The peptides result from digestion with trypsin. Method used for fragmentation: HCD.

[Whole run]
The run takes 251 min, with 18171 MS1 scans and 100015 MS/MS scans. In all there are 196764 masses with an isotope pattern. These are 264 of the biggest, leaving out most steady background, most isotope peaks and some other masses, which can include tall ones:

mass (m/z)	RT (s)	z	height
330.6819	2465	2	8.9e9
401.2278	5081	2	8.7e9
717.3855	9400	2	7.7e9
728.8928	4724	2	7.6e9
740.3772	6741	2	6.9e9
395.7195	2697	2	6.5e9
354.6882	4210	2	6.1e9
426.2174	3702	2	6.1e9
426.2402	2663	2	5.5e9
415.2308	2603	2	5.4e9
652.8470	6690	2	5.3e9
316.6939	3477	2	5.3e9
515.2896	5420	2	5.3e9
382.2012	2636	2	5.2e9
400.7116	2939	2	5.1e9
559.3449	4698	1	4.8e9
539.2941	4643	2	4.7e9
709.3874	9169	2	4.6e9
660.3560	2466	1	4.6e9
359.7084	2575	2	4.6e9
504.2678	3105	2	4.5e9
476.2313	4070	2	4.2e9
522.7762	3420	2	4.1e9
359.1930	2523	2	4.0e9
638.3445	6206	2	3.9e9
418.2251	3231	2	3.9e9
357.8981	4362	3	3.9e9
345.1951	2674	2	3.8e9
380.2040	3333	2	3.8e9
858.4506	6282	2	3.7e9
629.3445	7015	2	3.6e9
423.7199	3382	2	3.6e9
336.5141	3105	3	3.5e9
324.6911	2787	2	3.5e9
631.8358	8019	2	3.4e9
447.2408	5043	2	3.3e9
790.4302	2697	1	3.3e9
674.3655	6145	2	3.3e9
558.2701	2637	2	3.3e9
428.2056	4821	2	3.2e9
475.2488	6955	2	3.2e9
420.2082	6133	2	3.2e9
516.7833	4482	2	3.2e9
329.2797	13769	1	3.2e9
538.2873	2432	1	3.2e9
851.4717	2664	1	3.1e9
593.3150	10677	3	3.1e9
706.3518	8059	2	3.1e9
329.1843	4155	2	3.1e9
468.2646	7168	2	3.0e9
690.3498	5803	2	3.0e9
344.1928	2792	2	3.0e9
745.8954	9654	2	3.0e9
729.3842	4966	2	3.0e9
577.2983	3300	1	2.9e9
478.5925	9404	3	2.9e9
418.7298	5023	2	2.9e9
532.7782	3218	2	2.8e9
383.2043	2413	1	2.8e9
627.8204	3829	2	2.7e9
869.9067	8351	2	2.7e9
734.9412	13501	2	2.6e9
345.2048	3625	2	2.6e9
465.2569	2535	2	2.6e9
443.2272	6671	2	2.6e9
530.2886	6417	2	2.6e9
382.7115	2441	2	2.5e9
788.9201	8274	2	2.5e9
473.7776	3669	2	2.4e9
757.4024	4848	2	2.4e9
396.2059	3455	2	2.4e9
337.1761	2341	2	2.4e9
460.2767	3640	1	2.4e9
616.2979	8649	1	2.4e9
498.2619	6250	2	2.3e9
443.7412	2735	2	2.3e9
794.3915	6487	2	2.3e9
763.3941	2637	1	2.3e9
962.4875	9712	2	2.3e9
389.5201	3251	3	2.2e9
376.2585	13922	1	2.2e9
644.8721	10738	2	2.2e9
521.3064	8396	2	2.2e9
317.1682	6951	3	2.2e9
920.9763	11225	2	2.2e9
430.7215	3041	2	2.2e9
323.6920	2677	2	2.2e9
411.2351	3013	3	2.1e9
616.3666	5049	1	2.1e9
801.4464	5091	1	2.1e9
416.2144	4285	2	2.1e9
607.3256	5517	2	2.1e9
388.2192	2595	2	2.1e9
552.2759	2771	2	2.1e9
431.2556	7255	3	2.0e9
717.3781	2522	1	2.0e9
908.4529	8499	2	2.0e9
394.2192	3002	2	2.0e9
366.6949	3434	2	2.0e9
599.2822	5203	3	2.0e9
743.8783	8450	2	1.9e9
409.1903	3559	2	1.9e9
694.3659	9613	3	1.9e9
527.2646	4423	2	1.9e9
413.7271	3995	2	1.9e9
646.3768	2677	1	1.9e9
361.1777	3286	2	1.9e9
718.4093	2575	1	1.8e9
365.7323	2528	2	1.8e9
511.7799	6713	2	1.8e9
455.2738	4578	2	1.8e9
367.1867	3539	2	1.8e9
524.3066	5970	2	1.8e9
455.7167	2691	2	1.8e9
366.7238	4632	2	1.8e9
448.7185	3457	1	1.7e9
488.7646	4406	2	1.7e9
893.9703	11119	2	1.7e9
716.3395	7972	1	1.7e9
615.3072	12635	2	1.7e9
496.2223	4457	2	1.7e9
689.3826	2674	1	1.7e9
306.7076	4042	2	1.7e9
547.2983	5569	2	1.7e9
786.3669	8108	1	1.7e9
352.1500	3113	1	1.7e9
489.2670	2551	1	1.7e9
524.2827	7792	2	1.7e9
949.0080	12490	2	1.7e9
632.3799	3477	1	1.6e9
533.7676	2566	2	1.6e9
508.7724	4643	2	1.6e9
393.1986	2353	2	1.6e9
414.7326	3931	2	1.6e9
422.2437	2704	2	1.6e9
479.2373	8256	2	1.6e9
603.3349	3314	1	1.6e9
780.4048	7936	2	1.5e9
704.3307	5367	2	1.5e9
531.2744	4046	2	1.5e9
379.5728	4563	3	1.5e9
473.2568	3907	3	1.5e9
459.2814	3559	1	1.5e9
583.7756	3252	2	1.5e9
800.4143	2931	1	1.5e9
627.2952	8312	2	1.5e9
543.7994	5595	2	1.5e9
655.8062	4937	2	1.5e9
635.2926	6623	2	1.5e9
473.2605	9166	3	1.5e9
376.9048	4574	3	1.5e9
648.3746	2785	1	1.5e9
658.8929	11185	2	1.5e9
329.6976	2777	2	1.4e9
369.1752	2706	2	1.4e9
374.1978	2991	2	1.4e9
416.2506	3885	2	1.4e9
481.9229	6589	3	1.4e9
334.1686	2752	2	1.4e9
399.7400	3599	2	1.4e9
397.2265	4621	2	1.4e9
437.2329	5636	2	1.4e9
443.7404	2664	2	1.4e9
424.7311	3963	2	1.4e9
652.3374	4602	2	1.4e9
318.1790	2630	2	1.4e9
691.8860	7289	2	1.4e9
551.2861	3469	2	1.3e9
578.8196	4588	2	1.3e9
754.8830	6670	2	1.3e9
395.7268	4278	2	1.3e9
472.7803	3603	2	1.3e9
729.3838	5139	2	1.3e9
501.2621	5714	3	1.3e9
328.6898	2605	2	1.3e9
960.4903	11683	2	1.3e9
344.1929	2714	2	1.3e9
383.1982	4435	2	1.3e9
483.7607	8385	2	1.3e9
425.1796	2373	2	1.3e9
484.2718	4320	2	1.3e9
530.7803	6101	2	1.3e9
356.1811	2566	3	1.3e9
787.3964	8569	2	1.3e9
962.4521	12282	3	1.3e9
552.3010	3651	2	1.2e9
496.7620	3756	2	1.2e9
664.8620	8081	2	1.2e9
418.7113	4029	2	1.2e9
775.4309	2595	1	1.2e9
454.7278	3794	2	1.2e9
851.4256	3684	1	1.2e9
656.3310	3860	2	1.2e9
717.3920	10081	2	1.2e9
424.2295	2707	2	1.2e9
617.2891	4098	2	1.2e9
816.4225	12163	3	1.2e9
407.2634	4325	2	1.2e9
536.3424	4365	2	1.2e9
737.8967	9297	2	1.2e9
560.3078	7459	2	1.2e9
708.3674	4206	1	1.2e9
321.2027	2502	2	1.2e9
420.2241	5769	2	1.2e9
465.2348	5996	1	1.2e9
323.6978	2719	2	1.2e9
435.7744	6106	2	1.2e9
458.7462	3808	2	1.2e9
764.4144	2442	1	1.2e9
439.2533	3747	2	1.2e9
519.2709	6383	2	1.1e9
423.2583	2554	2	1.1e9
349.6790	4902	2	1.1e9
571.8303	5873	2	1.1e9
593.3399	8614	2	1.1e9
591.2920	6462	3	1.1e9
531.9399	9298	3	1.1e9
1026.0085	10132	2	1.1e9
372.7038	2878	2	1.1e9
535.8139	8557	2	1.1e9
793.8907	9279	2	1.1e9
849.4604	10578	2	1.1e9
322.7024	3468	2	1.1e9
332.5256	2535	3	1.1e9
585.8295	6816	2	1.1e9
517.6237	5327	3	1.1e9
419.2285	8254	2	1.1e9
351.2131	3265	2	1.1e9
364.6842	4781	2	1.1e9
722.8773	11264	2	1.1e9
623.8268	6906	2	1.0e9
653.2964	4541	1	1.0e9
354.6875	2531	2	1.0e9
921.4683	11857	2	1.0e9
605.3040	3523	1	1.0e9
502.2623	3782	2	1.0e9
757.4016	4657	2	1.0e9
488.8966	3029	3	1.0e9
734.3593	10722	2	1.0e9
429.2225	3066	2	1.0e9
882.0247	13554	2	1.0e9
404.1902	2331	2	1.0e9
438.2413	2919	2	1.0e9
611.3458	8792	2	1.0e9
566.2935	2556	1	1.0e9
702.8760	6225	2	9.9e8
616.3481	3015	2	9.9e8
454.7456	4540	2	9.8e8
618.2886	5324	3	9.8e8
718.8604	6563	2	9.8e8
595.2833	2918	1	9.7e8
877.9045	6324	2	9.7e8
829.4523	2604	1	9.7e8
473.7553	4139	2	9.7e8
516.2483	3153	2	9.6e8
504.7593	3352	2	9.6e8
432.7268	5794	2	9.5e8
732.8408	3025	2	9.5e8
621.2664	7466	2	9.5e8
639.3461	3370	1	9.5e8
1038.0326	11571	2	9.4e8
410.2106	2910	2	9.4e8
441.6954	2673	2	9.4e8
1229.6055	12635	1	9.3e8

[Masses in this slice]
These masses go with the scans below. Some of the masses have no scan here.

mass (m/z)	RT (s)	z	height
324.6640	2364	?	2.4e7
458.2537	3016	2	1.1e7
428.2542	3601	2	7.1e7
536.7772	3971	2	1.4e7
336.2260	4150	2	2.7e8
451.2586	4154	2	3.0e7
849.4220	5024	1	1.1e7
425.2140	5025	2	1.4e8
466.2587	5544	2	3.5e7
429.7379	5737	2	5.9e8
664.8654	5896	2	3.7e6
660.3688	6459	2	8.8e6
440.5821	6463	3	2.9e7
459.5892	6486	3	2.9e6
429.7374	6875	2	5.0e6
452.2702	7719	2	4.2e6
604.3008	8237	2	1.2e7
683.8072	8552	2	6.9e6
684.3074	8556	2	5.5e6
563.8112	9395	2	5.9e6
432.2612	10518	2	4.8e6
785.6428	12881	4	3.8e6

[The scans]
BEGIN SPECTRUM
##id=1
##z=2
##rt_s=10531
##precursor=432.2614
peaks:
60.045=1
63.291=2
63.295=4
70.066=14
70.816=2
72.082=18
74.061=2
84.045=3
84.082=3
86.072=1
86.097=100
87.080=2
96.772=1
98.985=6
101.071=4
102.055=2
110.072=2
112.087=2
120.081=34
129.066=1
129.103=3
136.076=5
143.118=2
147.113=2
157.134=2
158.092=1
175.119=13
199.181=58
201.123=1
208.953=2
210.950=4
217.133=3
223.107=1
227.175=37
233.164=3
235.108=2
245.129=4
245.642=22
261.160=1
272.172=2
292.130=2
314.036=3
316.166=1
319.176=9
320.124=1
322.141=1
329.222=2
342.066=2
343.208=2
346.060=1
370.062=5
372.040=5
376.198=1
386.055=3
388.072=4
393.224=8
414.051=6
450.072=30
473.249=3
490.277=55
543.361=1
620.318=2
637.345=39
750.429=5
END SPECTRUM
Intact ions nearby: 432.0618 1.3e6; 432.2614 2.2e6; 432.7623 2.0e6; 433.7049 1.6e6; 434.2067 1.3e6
Fragment annotation: 70.066 Imm-P; 86.097 Imm-L/I; 112.087 Imm-R-NH3; 120.081 Imm-F; 158.092 y1-NH3; 175.119 y1; 199.181 a2; 217.133 int FP-CO; 227.175 b2; 233.164 int IF-CO; 245.129 int FP; 245.642 y4++; 261.160 int IF; 316.166 int PFA; 319.176 y5++; 376.198 y3-NH3; 393.224 y3; 473.249 y4-NH3; 490.277 y4; 620.318 y5-NH3; 637.345 y5; 750.429 y6
Ranked matches:
1. LIFPFAR (very strong, 98%)

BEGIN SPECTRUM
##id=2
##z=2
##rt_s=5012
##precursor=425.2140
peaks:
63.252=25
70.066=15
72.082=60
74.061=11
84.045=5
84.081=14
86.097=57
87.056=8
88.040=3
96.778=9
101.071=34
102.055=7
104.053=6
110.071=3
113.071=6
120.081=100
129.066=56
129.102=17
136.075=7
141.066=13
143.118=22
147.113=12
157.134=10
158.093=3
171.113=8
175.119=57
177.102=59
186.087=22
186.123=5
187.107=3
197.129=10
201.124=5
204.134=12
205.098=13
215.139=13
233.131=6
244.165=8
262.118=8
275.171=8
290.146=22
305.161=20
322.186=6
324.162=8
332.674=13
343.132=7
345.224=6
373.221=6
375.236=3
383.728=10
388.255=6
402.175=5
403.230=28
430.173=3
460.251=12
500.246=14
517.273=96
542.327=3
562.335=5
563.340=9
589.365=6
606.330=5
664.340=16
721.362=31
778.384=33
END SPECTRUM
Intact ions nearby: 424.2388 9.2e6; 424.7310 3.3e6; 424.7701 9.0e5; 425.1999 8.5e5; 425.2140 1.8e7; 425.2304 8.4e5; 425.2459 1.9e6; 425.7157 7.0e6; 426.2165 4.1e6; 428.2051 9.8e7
Fragment annotation: 86.097 Imm-L/I; 87.056 Imm-N; 88.040 Imm-D; 101.071 a2; 120.081 Imm-F; 129.066 b2; 158.093 a3; 175.119 y1; 177.102 int GF-CO; 186.087 b3; 205.098 int GF; 262.118 int FN; 290.146 y2; 324.162 y5-NH3++; 332.674 y5++; 403.230 y3; 430.173 b5-NH3; 500.246 y4-NH3; 517.273 y4; 664.340 y5; 721.362 y6; 778.384 y7
Ranked matches:
1. AGGFNLDR (very strong, 99%)

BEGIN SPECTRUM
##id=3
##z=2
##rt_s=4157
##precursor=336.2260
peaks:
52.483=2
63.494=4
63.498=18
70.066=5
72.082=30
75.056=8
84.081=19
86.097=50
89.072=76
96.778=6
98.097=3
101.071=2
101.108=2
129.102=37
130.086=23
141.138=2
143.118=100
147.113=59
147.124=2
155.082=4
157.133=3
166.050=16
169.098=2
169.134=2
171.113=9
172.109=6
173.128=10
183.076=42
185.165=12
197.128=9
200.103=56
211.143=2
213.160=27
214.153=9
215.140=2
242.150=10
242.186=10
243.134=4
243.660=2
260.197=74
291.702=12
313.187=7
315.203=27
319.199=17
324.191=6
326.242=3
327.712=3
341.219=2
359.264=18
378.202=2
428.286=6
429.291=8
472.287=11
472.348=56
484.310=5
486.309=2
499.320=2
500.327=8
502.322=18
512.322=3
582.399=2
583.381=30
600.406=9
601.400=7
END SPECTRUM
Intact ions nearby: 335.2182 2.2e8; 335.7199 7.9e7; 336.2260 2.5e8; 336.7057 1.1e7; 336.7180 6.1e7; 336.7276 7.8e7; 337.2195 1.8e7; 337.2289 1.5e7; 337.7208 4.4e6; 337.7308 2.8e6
Fragment annotation: 72.082 Imm-V; 84.081 Imm-K-NH3; 86.097 Imm-L/I; 101.108 Imm-K; 129.102 y1-H2O; 130.086 y1-NH3; 143.118 int GI-CO; 147.113 y1; 171.113 int GI; 172.109 a3; 185.165 int IV-CO; 200.103 b3; 213.160 int IV; 242.150 int AGI; 242.186 y2-H2O; 260.197 y2; 313.187 b4; 326.242 int IVI; 327.712 precursor-NH3++; 341.219 int AGIV; 359.264 y3; 472.348 y4; 583.381 y6-NH3; 600.406 y6
Ranked matches:
1. AAGIVIK (weak, 60%)
2. AAVAVLK (very weak, 15%)
The evidence is split between these peptides.

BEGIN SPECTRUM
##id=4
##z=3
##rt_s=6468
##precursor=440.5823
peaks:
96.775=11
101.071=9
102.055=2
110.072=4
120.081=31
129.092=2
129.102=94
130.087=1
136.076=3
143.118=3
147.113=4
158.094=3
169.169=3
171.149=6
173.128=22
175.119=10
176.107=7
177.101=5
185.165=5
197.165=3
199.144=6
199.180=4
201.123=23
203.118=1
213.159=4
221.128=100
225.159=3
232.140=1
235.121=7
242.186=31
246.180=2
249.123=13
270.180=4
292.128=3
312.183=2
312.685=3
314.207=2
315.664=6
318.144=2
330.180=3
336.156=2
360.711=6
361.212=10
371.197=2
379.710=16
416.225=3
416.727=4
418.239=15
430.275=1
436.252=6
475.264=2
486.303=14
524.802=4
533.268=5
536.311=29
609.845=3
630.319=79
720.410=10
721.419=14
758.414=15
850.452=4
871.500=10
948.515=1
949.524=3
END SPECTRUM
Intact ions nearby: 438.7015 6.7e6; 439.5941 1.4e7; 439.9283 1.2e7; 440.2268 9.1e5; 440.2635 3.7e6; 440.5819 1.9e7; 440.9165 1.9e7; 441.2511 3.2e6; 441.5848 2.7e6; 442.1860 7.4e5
Fragment annotation: 120.081 Imm-F; 158.094 y1-NH3; 173.128 int SI-CO; 175.119 y1; 201.123 int SI; 221.128 a2; 242.186 int IK; 249.123 b2; 314.207 int SII; 315.664 y6++; 318.144 b3-H2O; 330.180 y3-NH3; 336.156 b3; 371.197 y7-NH3++; 379.710 y7++; 418.239 y4; 436.252 y8++; 533.268 y5; 536.311 y10++; 609.845 y11++; 630.319 y6; 758.414 y7; 871.500 y8
Ranked matches:
1. TFSIIKPDATAR (very strong, 99%)

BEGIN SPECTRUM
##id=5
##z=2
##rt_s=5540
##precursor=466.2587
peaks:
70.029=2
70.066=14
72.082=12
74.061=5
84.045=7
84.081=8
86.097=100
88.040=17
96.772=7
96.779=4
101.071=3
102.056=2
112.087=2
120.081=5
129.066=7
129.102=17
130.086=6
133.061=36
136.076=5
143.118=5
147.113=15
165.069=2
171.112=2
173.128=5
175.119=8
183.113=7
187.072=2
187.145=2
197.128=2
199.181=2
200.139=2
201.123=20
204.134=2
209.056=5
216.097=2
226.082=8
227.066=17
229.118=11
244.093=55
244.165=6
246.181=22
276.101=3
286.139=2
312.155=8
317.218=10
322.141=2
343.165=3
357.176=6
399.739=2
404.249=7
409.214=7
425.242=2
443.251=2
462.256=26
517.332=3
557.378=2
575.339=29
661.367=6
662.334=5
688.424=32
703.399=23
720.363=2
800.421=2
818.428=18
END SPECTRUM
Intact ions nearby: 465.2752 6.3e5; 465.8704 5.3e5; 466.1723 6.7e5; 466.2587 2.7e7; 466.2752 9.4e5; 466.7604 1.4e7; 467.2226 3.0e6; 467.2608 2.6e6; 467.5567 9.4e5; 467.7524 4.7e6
Fragment annotation: 72.082 Imm-V; 84.045 Imm-E-H2O; 84.081 Imm-K-NH3; 86.097 Imm-L/I; 88.040 a1; 101.071 Imm-Q; 102.056 Imm-E; 129.102 y1-H2O; 130.086 y1-NH3; 147.113 y1; 173.128 int IS-CO; 183.113 int IS-H2O; 201.123 int IS; 216.097 a2; 226.082 b2-H2O; 227.066 b2-NH3; 229.118 int EV; 244.093 b2; 246.181 y2; 357.176 b3; 399.739 y7-H2O++; 443.251 int LISE; 462.256 y4; 575.339 y5; 688.424 y6
Ranked matches:
1. DQLISEVK (moderate, 75%)

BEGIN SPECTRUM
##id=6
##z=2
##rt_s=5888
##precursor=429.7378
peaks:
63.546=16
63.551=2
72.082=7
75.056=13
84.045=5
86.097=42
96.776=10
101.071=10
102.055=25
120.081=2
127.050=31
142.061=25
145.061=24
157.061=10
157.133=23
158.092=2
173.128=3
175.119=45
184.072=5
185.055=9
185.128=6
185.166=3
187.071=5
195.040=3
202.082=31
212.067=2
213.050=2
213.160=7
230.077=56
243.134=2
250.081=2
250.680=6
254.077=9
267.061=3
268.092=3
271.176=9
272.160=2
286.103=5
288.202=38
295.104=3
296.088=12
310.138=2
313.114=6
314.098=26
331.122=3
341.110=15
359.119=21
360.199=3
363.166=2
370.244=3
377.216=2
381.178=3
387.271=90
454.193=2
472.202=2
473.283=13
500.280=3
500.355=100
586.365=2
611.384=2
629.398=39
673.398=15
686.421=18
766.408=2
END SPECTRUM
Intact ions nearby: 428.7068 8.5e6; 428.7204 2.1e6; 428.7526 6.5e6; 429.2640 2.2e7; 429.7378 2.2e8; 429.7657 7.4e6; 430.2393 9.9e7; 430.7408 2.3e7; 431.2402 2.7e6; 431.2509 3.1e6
Fragment annotation: no assignments
Ranked matches: unassigned

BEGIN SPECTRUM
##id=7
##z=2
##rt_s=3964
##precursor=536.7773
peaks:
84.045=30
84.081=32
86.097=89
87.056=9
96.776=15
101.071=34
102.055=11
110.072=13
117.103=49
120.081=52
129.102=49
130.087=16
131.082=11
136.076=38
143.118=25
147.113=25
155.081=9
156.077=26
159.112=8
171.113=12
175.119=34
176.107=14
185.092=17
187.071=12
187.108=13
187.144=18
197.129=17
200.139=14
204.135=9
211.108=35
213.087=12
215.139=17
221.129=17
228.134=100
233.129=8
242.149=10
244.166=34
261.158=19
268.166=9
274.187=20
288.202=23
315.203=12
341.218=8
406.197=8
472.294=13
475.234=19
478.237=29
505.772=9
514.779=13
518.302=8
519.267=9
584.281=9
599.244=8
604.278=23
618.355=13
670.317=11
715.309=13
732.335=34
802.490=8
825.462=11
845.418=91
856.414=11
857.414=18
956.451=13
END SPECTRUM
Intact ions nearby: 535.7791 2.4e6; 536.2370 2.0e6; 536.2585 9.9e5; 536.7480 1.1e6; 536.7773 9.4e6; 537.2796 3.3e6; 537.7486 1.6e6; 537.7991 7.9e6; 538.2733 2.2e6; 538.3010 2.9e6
Fragment annotation: 84.045 Imm-E-H2O; 84.081 Imm-K-NH3; 86.097 Imm-L/I; 101.071 Imm-Q; 102.055 Imm-E; 129.102 y1-H2O; 130.087 y1-NH3; 147.113 y1; 200.139 a2; 211.108 b2-NH3; 228.134 b2; 244.166 y2; 315.203 y3; 341.218 b3; 475.234 y4; 478.237 y8-H2O++; 604.278 y5; 715.309 y6-NH3; 732.335 y6; 845.418 y7; 956.451 y8-NH3
Ranked matches:
1. VQIQEC[Carbamidomethyl]APK (very strong, 99%)

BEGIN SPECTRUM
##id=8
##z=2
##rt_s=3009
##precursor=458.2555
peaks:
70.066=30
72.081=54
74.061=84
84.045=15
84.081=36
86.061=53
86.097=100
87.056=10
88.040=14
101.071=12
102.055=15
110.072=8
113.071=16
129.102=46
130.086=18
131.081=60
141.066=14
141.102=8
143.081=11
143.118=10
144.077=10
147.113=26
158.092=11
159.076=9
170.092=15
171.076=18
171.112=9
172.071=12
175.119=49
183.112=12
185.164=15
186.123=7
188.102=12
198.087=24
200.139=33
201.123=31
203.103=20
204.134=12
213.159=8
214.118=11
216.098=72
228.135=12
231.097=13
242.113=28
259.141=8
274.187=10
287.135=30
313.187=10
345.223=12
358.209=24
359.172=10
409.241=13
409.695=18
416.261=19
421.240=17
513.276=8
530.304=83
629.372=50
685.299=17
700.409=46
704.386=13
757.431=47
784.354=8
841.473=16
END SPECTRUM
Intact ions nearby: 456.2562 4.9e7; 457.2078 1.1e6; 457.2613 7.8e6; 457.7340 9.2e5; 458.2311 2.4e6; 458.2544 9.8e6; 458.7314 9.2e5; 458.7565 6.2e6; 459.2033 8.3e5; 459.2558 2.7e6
Fragment annotation: 72.081 Imm-V; 74.061 Imm-T; 86.097 Imm-L/I; 87.056 Imm-N; 131.081 a1; 158.092 y1-NH3; 159.076 b1; 175.119 y1; 188.102 a2; 198.087 b2-H2O; 216.098 b2; 228.135 int GGL; 274.187 y2; 345.223 y3; 513.276 y5-NH3; 530.304 y5; 700.409 y7; 757.431 y8
Ranked matches:
1. [Carbamidomethyl]-TGGLANAVR (weak, 45%)

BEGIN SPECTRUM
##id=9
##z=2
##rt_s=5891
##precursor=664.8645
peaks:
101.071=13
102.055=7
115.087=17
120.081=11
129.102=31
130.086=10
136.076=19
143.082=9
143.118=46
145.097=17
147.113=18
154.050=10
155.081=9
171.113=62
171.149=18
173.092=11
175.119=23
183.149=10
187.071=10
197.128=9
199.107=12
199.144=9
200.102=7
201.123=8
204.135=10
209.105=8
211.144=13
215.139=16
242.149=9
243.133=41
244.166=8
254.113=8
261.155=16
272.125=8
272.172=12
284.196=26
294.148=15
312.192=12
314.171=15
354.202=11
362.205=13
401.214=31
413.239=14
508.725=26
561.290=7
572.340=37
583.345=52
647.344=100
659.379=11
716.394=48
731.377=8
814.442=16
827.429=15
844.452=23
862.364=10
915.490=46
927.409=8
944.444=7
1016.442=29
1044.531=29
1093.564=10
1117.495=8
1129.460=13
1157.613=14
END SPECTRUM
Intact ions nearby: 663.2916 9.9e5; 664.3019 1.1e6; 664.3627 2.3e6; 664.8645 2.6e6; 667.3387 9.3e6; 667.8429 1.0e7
Fragment annotation: 101.071 Imm-Q; 102.055 Imm-E; 129.102 y1-H2O; 130.086 y1-NH3; 143.118 a2; 147.113 y1; 171.113 b2; 261.155 y2; 284.196 b3; 312.192 int PLT; 314.171 int LEA; 362.205 y3; 413.239 b4; 572.340 y5; 716.394 y7; 827.429 y8-NH3; 844.452 y8; 915.490 y9; 1044.531 y10; 1157.613 y11
Ranked matches:
1. AVLEAQGSPLTNK as its M+1 isotope (very strong, 99%)

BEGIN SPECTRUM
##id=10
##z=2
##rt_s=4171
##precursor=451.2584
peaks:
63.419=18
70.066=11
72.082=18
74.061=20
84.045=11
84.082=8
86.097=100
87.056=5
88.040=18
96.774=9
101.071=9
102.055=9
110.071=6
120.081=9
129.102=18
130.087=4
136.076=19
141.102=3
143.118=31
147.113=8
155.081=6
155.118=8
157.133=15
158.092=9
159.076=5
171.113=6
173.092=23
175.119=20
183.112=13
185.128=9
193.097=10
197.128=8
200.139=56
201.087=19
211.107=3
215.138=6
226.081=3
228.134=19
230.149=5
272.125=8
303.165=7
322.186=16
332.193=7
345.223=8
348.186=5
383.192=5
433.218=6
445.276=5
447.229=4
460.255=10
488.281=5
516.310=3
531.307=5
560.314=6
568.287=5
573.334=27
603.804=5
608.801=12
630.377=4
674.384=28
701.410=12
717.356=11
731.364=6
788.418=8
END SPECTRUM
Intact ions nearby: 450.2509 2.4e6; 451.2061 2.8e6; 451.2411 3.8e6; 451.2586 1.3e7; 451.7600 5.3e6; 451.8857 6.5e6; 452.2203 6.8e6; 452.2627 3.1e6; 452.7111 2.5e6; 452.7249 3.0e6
Fragment annotation: 74.061 Imm-T; 84.082 Imm-K-NH3; 86.097 Imm-L/I; 87.056 a1; 129.102 y1-H2O; 130.087 y1-NH3; 147.113 y1; 200.139 a2; 211.107 b2-NH3; 228.134 b2; 332.193 y3; 445.276 y4; 516.310 y5; 573.334 y6; 674.384 y7
Ranked matches:
1. NLTGAINAK (very strong, 99%)

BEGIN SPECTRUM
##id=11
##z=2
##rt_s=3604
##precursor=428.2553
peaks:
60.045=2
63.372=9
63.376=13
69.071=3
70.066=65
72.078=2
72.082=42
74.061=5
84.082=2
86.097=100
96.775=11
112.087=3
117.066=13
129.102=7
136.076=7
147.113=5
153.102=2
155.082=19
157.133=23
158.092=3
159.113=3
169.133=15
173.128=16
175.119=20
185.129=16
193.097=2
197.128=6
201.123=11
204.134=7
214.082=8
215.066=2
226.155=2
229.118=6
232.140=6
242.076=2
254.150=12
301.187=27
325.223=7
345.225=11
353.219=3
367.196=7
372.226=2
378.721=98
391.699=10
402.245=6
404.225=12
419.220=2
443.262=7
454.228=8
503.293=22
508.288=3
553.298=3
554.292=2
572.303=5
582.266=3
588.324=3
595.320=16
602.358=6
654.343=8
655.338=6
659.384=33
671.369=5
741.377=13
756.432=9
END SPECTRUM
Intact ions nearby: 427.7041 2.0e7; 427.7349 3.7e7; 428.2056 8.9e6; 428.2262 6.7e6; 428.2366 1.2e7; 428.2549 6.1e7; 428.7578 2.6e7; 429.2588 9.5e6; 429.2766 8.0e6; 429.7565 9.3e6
Fragment annotation: 70.066 Imm-P; 72.082 Imm-V; 74.061 Imm-T; 86.097 Imm-L/I; 112.087 Imm-R-NH3; 155.082 int PG; 158.092 y1-NH3; 169.133 a2; 175.119 y1; 197.128 b2; 226.155 a3; 254.150 b3; 325.223 a4; 353.219 b4; 372.226 y3-NH3; 378.721 y7++; 503.293 y4; 602.358 y5; 659.384 y6; 756.432 y7
Ranked matches:
1. VPGVNITR (strong, 95%)

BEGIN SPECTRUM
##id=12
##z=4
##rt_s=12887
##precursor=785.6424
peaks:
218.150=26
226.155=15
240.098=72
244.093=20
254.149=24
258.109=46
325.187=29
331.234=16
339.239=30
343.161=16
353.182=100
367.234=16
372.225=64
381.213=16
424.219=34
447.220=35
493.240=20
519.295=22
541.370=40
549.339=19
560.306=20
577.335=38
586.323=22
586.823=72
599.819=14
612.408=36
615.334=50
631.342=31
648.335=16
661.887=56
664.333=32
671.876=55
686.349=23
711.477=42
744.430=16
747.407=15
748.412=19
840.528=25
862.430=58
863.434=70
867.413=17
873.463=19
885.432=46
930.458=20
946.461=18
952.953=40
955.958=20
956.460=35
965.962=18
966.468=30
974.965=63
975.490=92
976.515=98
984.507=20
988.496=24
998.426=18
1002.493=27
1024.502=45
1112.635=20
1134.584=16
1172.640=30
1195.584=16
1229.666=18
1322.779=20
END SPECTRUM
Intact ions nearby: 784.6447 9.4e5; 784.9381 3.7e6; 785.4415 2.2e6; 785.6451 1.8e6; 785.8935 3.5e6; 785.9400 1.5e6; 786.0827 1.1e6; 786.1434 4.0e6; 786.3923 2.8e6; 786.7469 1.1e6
Fragment annotation: 218.150 y2; 331.234 y3; 664.333 y6; 930.458 y19-H2O++; 965.962 y20-H2O++; 966.468 y20-NH3++; 1024.502 y21++
Ranked matches:
1. ASSTPVKDSSEVAQVGTISANGASDIGEM[Oxidation]IAK as its M+3 isotope (weak, 40%)
2. ASSTP[Oxidation]VKDSSEVAQVGTISANGASDIGEMIAK as its M+3 isotope (very weak, 5%)
The doubt is over which residue is modified.

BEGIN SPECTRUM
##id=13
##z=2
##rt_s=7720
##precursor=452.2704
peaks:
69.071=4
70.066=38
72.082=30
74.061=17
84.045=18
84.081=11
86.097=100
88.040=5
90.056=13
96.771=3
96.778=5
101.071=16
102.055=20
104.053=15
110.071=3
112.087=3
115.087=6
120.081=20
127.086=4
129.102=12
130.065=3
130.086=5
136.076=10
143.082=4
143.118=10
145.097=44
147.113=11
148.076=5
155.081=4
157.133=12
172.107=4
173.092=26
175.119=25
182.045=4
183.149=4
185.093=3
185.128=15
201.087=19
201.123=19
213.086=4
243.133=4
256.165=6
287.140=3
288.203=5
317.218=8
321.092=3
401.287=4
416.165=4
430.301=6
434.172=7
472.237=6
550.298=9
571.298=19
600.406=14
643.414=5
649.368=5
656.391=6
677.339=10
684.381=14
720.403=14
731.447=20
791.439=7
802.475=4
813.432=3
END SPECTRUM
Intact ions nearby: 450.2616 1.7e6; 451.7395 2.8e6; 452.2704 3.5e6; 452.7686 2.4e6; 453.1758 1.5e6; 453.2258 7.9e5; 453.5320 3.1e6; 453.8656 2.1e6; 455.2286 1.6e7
Fragment annotation: 74.061 a1; 84.081 Imm-K-NH3; 86.097 Imm-L/I; 104.053 Imm-M; 129.102 y1-H2O; 130.086 y1-NH3; 145.097 a2; 147.113 y1; 155.081 b2-H2O; 173.092 b2; 317.218 y3; 430.301 y4; 600.406 y6; 731.447 y7
Ranked matches:
1. TAMGIIGIK (very strong, 99%)

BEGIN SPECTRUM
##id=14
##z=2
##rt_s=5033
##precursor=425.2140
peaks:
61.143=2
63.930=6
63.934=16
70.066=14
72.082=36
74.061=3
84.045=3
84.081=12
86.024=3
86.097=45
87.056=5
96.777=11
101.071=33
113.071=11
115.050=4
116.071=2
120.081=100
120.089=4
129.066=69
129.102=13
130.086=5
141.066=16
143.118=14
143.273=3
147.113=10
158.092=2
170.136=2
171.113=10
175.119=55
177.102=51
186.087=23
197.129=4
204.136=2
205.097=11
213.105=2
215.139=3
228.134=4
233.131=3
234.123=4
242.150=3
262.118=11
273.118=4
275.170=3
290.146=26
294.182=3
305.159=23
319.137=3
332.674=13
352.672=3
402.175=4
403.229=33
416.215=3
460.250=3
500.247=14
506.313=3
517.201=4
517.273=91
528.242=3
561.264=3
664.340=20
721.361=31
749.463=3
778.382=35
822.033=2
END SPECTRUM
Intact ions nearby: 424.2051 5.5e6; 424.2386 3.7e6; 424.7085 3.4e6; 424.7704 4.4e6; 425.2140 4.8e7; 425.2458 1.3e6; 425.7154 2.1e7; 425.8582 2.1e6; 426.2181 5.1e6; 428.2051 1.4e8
Same precursor as scan 2 and at about the same time. Shared peaks include scan 2's y1, y2, y3, y4, y5, y5++, y6 and y7.
Fragment annotation: 86.097 Imm-L/I; 87.056 Imm-N; 101.071 a2; 115.050 int GG; 120.081 Imm-F; 129.066 b2; 158.092 a3; 175.119 y1; 177.102 int GF-CO; 186.087 b3; 205.097 int GF; 228.134 int NL; 234.123 int FN-CO; 262.118 int FN; 273.118 y2-NH3; 290.146 y2; 332.674 y5++; 352.672 y6-NH3++; 403.229 y3; 500.247 y4-NH3; 517.273 y4; 664.340 y5; 721.361 y6; 778.382 y7
Ranked matches:
1. AGGFNLDR (very strong, 99%)

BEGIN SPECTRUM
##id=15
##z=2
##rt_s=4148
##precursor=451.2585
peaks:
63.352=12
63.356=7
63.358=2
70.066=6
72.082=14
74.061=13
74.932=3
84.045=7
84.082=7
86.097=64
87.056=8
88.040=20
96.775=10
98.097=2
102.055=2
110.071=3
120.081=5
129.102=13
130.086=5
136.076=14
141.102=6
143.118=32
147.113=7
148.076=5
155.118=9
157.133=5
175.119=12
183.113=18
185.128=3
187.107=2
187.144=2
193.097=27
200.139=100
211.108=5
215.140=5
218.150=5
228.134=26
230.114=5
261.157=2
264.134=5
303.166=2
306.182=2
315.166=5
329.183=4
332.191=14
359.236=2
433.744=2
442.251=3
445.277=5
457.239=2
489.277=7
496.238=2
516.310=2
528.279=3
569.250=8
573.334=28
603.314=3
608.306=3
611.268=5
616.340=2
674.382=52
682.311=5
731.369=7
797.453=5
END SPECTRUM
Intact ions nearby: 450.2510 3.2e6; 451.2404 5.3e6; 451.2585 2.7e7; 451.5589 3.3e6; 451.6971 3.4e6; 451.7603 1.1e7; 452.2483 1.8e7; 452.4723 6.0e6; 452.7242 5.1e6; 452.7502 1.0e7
Same precursor as scan 10 and at about the same time. Recurring here: scan 10's b2, y1, y3, y4, y5, y6 and y7.
Fragment annotation: 74.061 Imm-T; 84.082 Imm-K-NH3; 86.097 Imm-L/I; 87.056 a1; 129.102 y1-H2O; 130.086 y1-NH3; 147.113 y1; 157.133 int AI-CO; 185.128 int AI; 187.144 int LT-CO; 200.139 a2; 211.108 b2-NH3; 215.140 int LT; 218.150 y2; 228.134 b2; 230.114 int TGA; 315.166 y3-NH3; 329.183 b3; 332.191 y3; 442.251 precursor-H2O++; 445.277 y4; 457.239 b5; 516.310 y5; 573.334 y6; 674.382 y7
Ranked matches:
1. NLTGAINAK (very strong, 99%)

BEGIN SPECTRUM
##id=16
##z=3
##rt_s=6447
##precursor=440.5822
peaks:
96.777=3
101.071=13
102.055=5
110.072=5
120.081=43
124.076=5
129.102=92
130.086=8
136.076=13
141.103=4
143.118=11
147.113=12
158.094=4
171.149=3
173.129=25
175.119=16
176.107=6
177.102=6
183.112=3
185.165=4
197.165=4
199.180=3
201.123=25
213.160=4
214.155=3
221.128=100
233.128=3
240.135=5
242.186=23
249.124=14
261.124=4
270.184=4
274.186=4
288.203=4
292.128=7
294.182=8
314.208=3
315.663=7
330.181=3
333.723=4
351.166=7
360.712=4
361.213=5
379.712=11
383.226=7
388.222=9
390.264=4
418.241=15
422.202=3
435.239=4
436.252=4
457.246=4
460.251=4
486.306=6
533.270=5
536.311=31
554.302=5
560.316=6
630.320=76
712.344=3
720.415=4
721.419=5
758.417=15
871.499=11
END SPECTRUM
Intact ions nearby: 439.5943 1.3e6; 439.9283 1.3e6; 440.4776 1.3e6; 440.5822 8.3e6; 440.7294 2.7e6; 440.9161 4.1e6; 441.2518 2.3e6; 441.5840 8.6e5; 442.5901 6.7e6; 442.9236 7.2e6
The same precursor as scan 4 and at about the same time. Recurring here: scan 4's y5, y6, y6++, y7, y7++, y8, y8++ and y10++.
Fragment annotation: 120.081 Imm-F; 158.094 y1-NH3; 173.129 int SI-CO; 175.119 y1; 183.112 int SI-H2O; 201.123 int SI; 221.128 a2; 242.186 int IK; 249.124 b2; 314.208 int SII; 315.663 y6++; 330.181 y3-NH3; 379.712 y7++; 418.241 y4; 436.252 y8++; 533.270 y5; 536.311 y10++; 630.320 y6; 758.417 y7; 871.499 y8
Ranked matches:
1. TFSIIKPDATAR (very strong, 99%)

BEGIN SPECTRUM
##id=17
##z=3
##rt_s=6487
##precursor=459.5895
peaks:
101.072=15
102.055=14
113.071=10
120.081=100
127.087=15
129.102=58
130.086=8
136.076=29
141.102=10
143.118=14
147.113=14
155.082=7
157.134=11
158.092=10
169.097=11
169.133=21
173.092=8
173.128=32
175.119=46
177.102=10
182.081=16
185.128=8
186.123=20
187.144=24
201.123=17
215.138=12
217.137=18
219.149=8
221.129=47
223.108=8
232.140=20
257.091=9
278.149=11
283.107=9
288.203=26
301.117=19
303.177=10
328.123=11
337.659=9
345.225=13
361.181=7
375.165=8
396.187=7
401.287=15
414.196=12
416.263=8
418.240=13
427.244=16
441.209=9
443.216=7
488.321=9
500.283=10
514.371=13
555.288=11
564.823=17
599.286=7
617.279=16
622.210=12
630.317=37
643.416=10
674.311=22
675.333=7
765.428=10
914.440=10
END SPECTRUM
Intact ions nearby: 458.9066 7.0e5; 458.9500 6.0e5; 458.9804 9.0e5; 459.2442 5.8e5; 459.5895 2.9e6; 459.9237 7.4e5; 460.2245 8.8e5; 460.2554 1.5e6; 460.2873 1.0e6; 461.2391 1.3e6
Fragment annotation: 120.081 Imm-F; 158.092 y1-NH3; 175.119 y1; 288.203 y2; 401.287 y3; 514.371 y4
Ranked matches:
1. FRMAGGGWLLIR (very weak, 25%)
2. [Carbamidomethyl]-TFSIIKPDATAR (very weak, 20%)
3. TFSIIK[Carbamidomethyl]PDATAR (very weak, 15%)

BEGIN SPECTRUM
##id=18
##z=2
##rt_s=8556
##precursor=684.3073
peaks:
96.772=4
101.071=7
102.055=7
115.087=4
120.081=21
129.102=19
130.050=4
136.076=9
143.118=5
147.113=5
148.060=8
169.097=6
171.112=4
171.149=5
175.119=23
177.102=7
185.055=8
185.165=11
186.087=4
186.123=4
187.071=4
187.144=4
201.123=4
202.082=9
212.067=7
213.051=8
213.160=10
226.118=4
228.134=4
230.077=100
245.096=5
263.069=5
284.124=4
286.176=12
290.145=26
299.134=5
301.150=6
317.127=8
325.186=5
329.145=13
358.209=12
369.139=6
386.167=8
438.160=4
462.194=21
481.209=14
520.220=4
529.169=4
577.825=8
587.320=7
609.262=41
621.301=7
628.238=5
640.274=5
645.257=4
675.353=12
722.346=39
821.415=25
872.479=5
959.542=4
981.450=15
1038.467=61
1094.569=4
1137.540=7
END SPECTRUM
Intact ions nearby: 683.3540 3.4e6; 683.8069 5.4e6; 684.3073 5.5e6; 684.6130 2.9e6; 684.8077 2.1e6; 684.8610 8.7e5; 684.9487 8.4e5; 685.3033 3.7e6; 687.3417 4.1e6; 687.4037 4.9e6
Fragment annotation: 120.081 Imm-F; 175.119 y1; 185.165 int VI-CO; 202.082 a2; 212.067 b2-H2O; 213.051 b2-NH3; 213.160 int VI; 230.077 b2; 290.145 y2; 301.150 a3; 317.127 int VGC[Carbamidomethyl]; 329.145 b3; 369.139 b4-NH3; 386.167 b4; 462.194 y4; 529.169 b5-NH3; 609.262 y5; 628.238 b6-NH3; 722.346 y6; 821.415 y7; 981.450 y8; 1038.467 y9; 1137.540 y10
Ranked matches:
1. DNVGC[Carbamidomethyl]VIFGDDR as its M+1 isotope (very strong, 99%)

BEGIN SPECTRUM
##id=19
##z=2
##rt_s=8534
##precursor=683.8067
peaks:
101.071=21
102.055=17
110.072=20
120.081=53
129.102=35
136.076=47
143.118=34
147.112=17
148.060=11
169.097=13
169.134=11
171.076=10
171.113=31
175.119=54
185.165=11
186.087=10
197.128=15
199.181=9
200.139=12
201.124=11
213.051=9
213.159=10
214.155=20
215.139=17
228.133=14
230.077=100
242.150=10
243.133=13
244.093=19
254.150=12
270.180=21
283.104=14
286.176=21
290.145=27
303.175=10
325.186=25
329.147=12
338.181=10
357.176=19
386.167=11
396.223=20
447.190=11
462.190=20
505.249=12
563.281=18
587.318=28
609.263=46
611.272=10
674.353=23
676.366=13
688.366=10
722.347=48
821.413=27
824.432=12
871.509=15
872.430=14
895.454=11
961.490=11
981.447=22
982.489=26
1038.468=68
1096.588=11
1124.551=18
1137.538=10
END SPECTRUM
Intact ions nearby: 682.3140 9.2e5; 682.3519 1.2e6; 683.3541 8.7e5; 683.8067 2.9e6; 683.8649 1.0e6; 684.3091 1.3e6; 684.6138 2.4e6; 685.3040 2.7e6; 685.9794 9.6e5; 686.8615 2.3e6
Fragment annotation: 120.081 Imm-F; 175.119 y1; 213.051 b2-NH3; 230.077 b2; 290.145 y2; 329.147 b3; 386.167 b4; 462.190 y4; 609.263 y5; 722.347 y6; 821.413 y7; 981.447 y8; 1038.468 y9; 1137.538 y10
Ranked matches:
1. DNVGC[Carbamidomethyl]VIFGDDR (very strong, 99%)

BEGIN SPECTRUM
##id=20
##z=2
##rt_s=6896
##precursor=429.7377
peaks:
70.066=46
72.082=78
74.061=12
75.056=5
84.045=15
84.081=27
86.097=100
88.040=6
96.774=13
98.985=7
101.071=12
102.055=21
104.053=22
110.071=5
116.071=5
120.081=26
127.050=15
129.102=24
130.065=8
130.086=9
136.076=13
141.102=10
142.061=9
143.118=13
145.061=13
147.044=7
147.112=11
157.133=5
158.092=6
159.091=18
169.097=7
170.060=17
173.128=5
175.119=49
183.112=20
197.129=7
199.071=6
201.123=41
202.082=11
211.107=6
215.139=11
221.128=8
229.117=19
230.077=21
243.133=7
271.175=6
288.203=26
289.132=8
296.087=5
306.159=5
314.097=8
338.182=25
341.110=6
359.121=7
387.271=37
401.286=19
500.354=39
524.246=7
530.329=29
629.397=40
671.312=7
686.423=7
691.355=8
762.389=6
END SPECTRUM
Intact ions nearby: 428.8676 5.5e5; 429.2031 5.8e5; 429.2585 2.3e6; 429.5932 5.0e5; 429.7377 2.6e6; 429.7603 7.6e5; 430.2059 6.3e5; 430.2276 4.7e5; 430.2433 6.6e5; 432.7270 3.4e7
Fragment annotation: 72.082 Imm-V; 84.045 Imm-E-H2O; 86.097 Imm-L/I; 88.040 Imm-D; 102.055 Imm-E; 158.092 y1-NH3; 175.119 y1; 341.110 b4-H2O; 359.121 b4; 387.271 y3; 500.354 y4
Ranked matches:
1. GEGDLIVR (very weak, 30%)

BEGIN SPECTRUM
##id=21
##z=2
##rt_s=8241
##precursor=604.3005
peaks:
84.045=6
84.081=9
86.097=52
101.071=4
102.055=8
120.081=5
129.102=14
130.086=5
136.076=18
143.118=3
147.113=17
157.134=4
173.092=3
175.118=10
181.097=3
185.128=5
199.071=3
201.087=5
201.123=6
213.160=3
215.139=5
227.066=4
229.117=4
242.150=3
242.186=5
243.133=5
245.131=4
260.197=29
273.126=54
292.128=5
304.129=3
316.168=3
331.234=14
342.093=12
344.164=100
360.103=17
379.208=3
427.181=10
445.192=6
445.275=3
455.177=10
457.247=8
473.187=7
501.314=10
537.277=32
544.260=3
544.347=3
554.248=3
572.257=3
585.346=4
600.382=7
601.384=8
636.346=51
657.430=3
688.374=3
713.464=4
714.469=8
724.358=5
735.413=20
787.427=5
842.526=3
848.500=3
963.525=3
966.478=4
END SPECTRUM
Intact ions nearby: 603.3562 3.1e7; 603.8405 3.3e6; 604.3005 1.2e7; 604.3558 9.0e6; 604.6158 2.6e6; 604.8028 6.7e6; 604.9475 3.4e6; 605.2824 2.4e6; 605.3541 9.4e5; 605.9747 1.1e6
Fragment annotation: 84.045 Imm-E-H2O; 86.097 Imm-L/I; 102.055 a1; 120.081 Imm-F; 175.118 y1; 227.066 b2-H2O; 342.093 b3-H2O; 360.103 b3; 379.208 y3; 445.192 a4; 455.177 b4-H2O; 473.187 b4; 537.277 y5; 544.260 a5; 554.248 b5-H2O; 572.257 b5; 636.346 y6; 735.413 y7; 848.500 y8; 963.525 y9
Ranked matches:
1. EDDLVVGTFGR (very strong, 99%)

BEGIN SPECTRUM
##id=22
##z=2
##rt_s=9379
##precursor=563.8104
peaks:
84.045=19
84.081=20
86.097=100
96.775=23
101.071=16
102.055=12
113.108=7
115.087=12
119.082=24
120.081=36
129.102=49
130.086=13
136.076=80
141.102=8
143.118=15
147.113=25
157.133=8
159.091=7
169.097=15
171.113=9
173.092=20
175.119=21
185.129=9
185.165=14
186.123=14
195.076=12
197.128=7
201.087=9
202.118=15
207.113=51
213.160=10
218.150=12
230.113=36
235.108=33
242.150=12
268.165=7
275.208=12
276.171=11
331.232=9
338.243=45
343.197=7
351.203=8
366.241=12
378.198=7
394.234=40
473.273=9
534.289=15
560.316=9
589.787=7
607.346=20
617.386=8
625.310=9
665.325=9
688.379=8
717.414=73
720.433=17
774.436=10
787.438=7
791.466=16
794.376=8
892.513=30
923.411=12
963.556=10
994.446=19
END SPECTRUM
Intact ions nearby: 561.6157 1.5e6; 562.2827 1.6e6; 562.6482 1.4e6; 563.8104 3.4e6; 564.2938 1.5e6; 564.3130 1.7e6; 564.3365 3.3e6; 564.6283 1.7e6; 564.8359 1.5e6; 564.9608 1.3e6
Fragment annotation: 84.045 Imm-E-H2O; 84.081 Imm-K-NH3; 86.097 Imm-L/I; 102.055 Imm-E; 120.081 Imm-F; 129.102 y1-H2O; 130.086 y1-NH3; 136.076 Imm-Y; 147.113 y1; 207.113 a2; 218.150 y2; 235.108 b2; 331.232 y3; 473.273 y9-H2O++; 607.346 y5; 720.433 y6; 774.436 y7-NH3; 791.466 y7; 892.513 y8; 963.556 y9
Ranked matches:
1. YATALFELAK (very strong, 99%)

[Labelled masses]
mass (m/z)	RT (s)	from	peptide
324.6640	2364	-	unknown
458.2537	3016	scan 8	[Carbamidomethyl]-TGGLANAVR (only a guess)
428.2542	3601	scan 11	VPGVNITR
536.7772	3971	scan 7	VQIQEC[Carbamidomethyl]APK
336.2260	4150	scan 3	AAGIVIK (uncertain)
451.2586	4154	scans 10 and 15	NLTGAINAK
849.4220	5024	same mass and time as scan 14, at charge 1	AGGFNLDR
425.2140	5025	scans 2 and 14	AGGFNLDR
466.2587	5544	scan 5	DQLISEVK (uncertain)
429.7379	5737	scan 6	unknown
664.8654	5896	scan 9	AVLEAQGSPLTNK as its M+1 isotope
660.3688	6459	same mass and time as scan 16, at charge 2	TFSIIKPDATAR
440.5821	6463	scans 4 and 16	TFSIIKPDATAR
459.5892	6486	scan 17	FRMAGGGWLLIR (only a guess)
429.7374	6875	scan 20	GEGDLIVR (only a guess)
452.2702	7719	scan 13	TAMGIIGIK
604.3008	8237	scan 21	EDDLVVGTFGR
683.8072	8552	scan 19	DNVGC[Carbamidomethyl]VIFGDDR
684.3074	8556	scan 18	DNVGC[Carbamidomethyl]VIFGDDR as its M+1 isotope
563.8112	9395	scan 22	YATALFELAK
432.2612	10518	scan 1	LIFPFAR
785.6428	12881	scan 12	ASSTPVKDSSEVAQVGTISANGASDIGEM[Oxidation]IAK as its M+3 isotope (only a guess)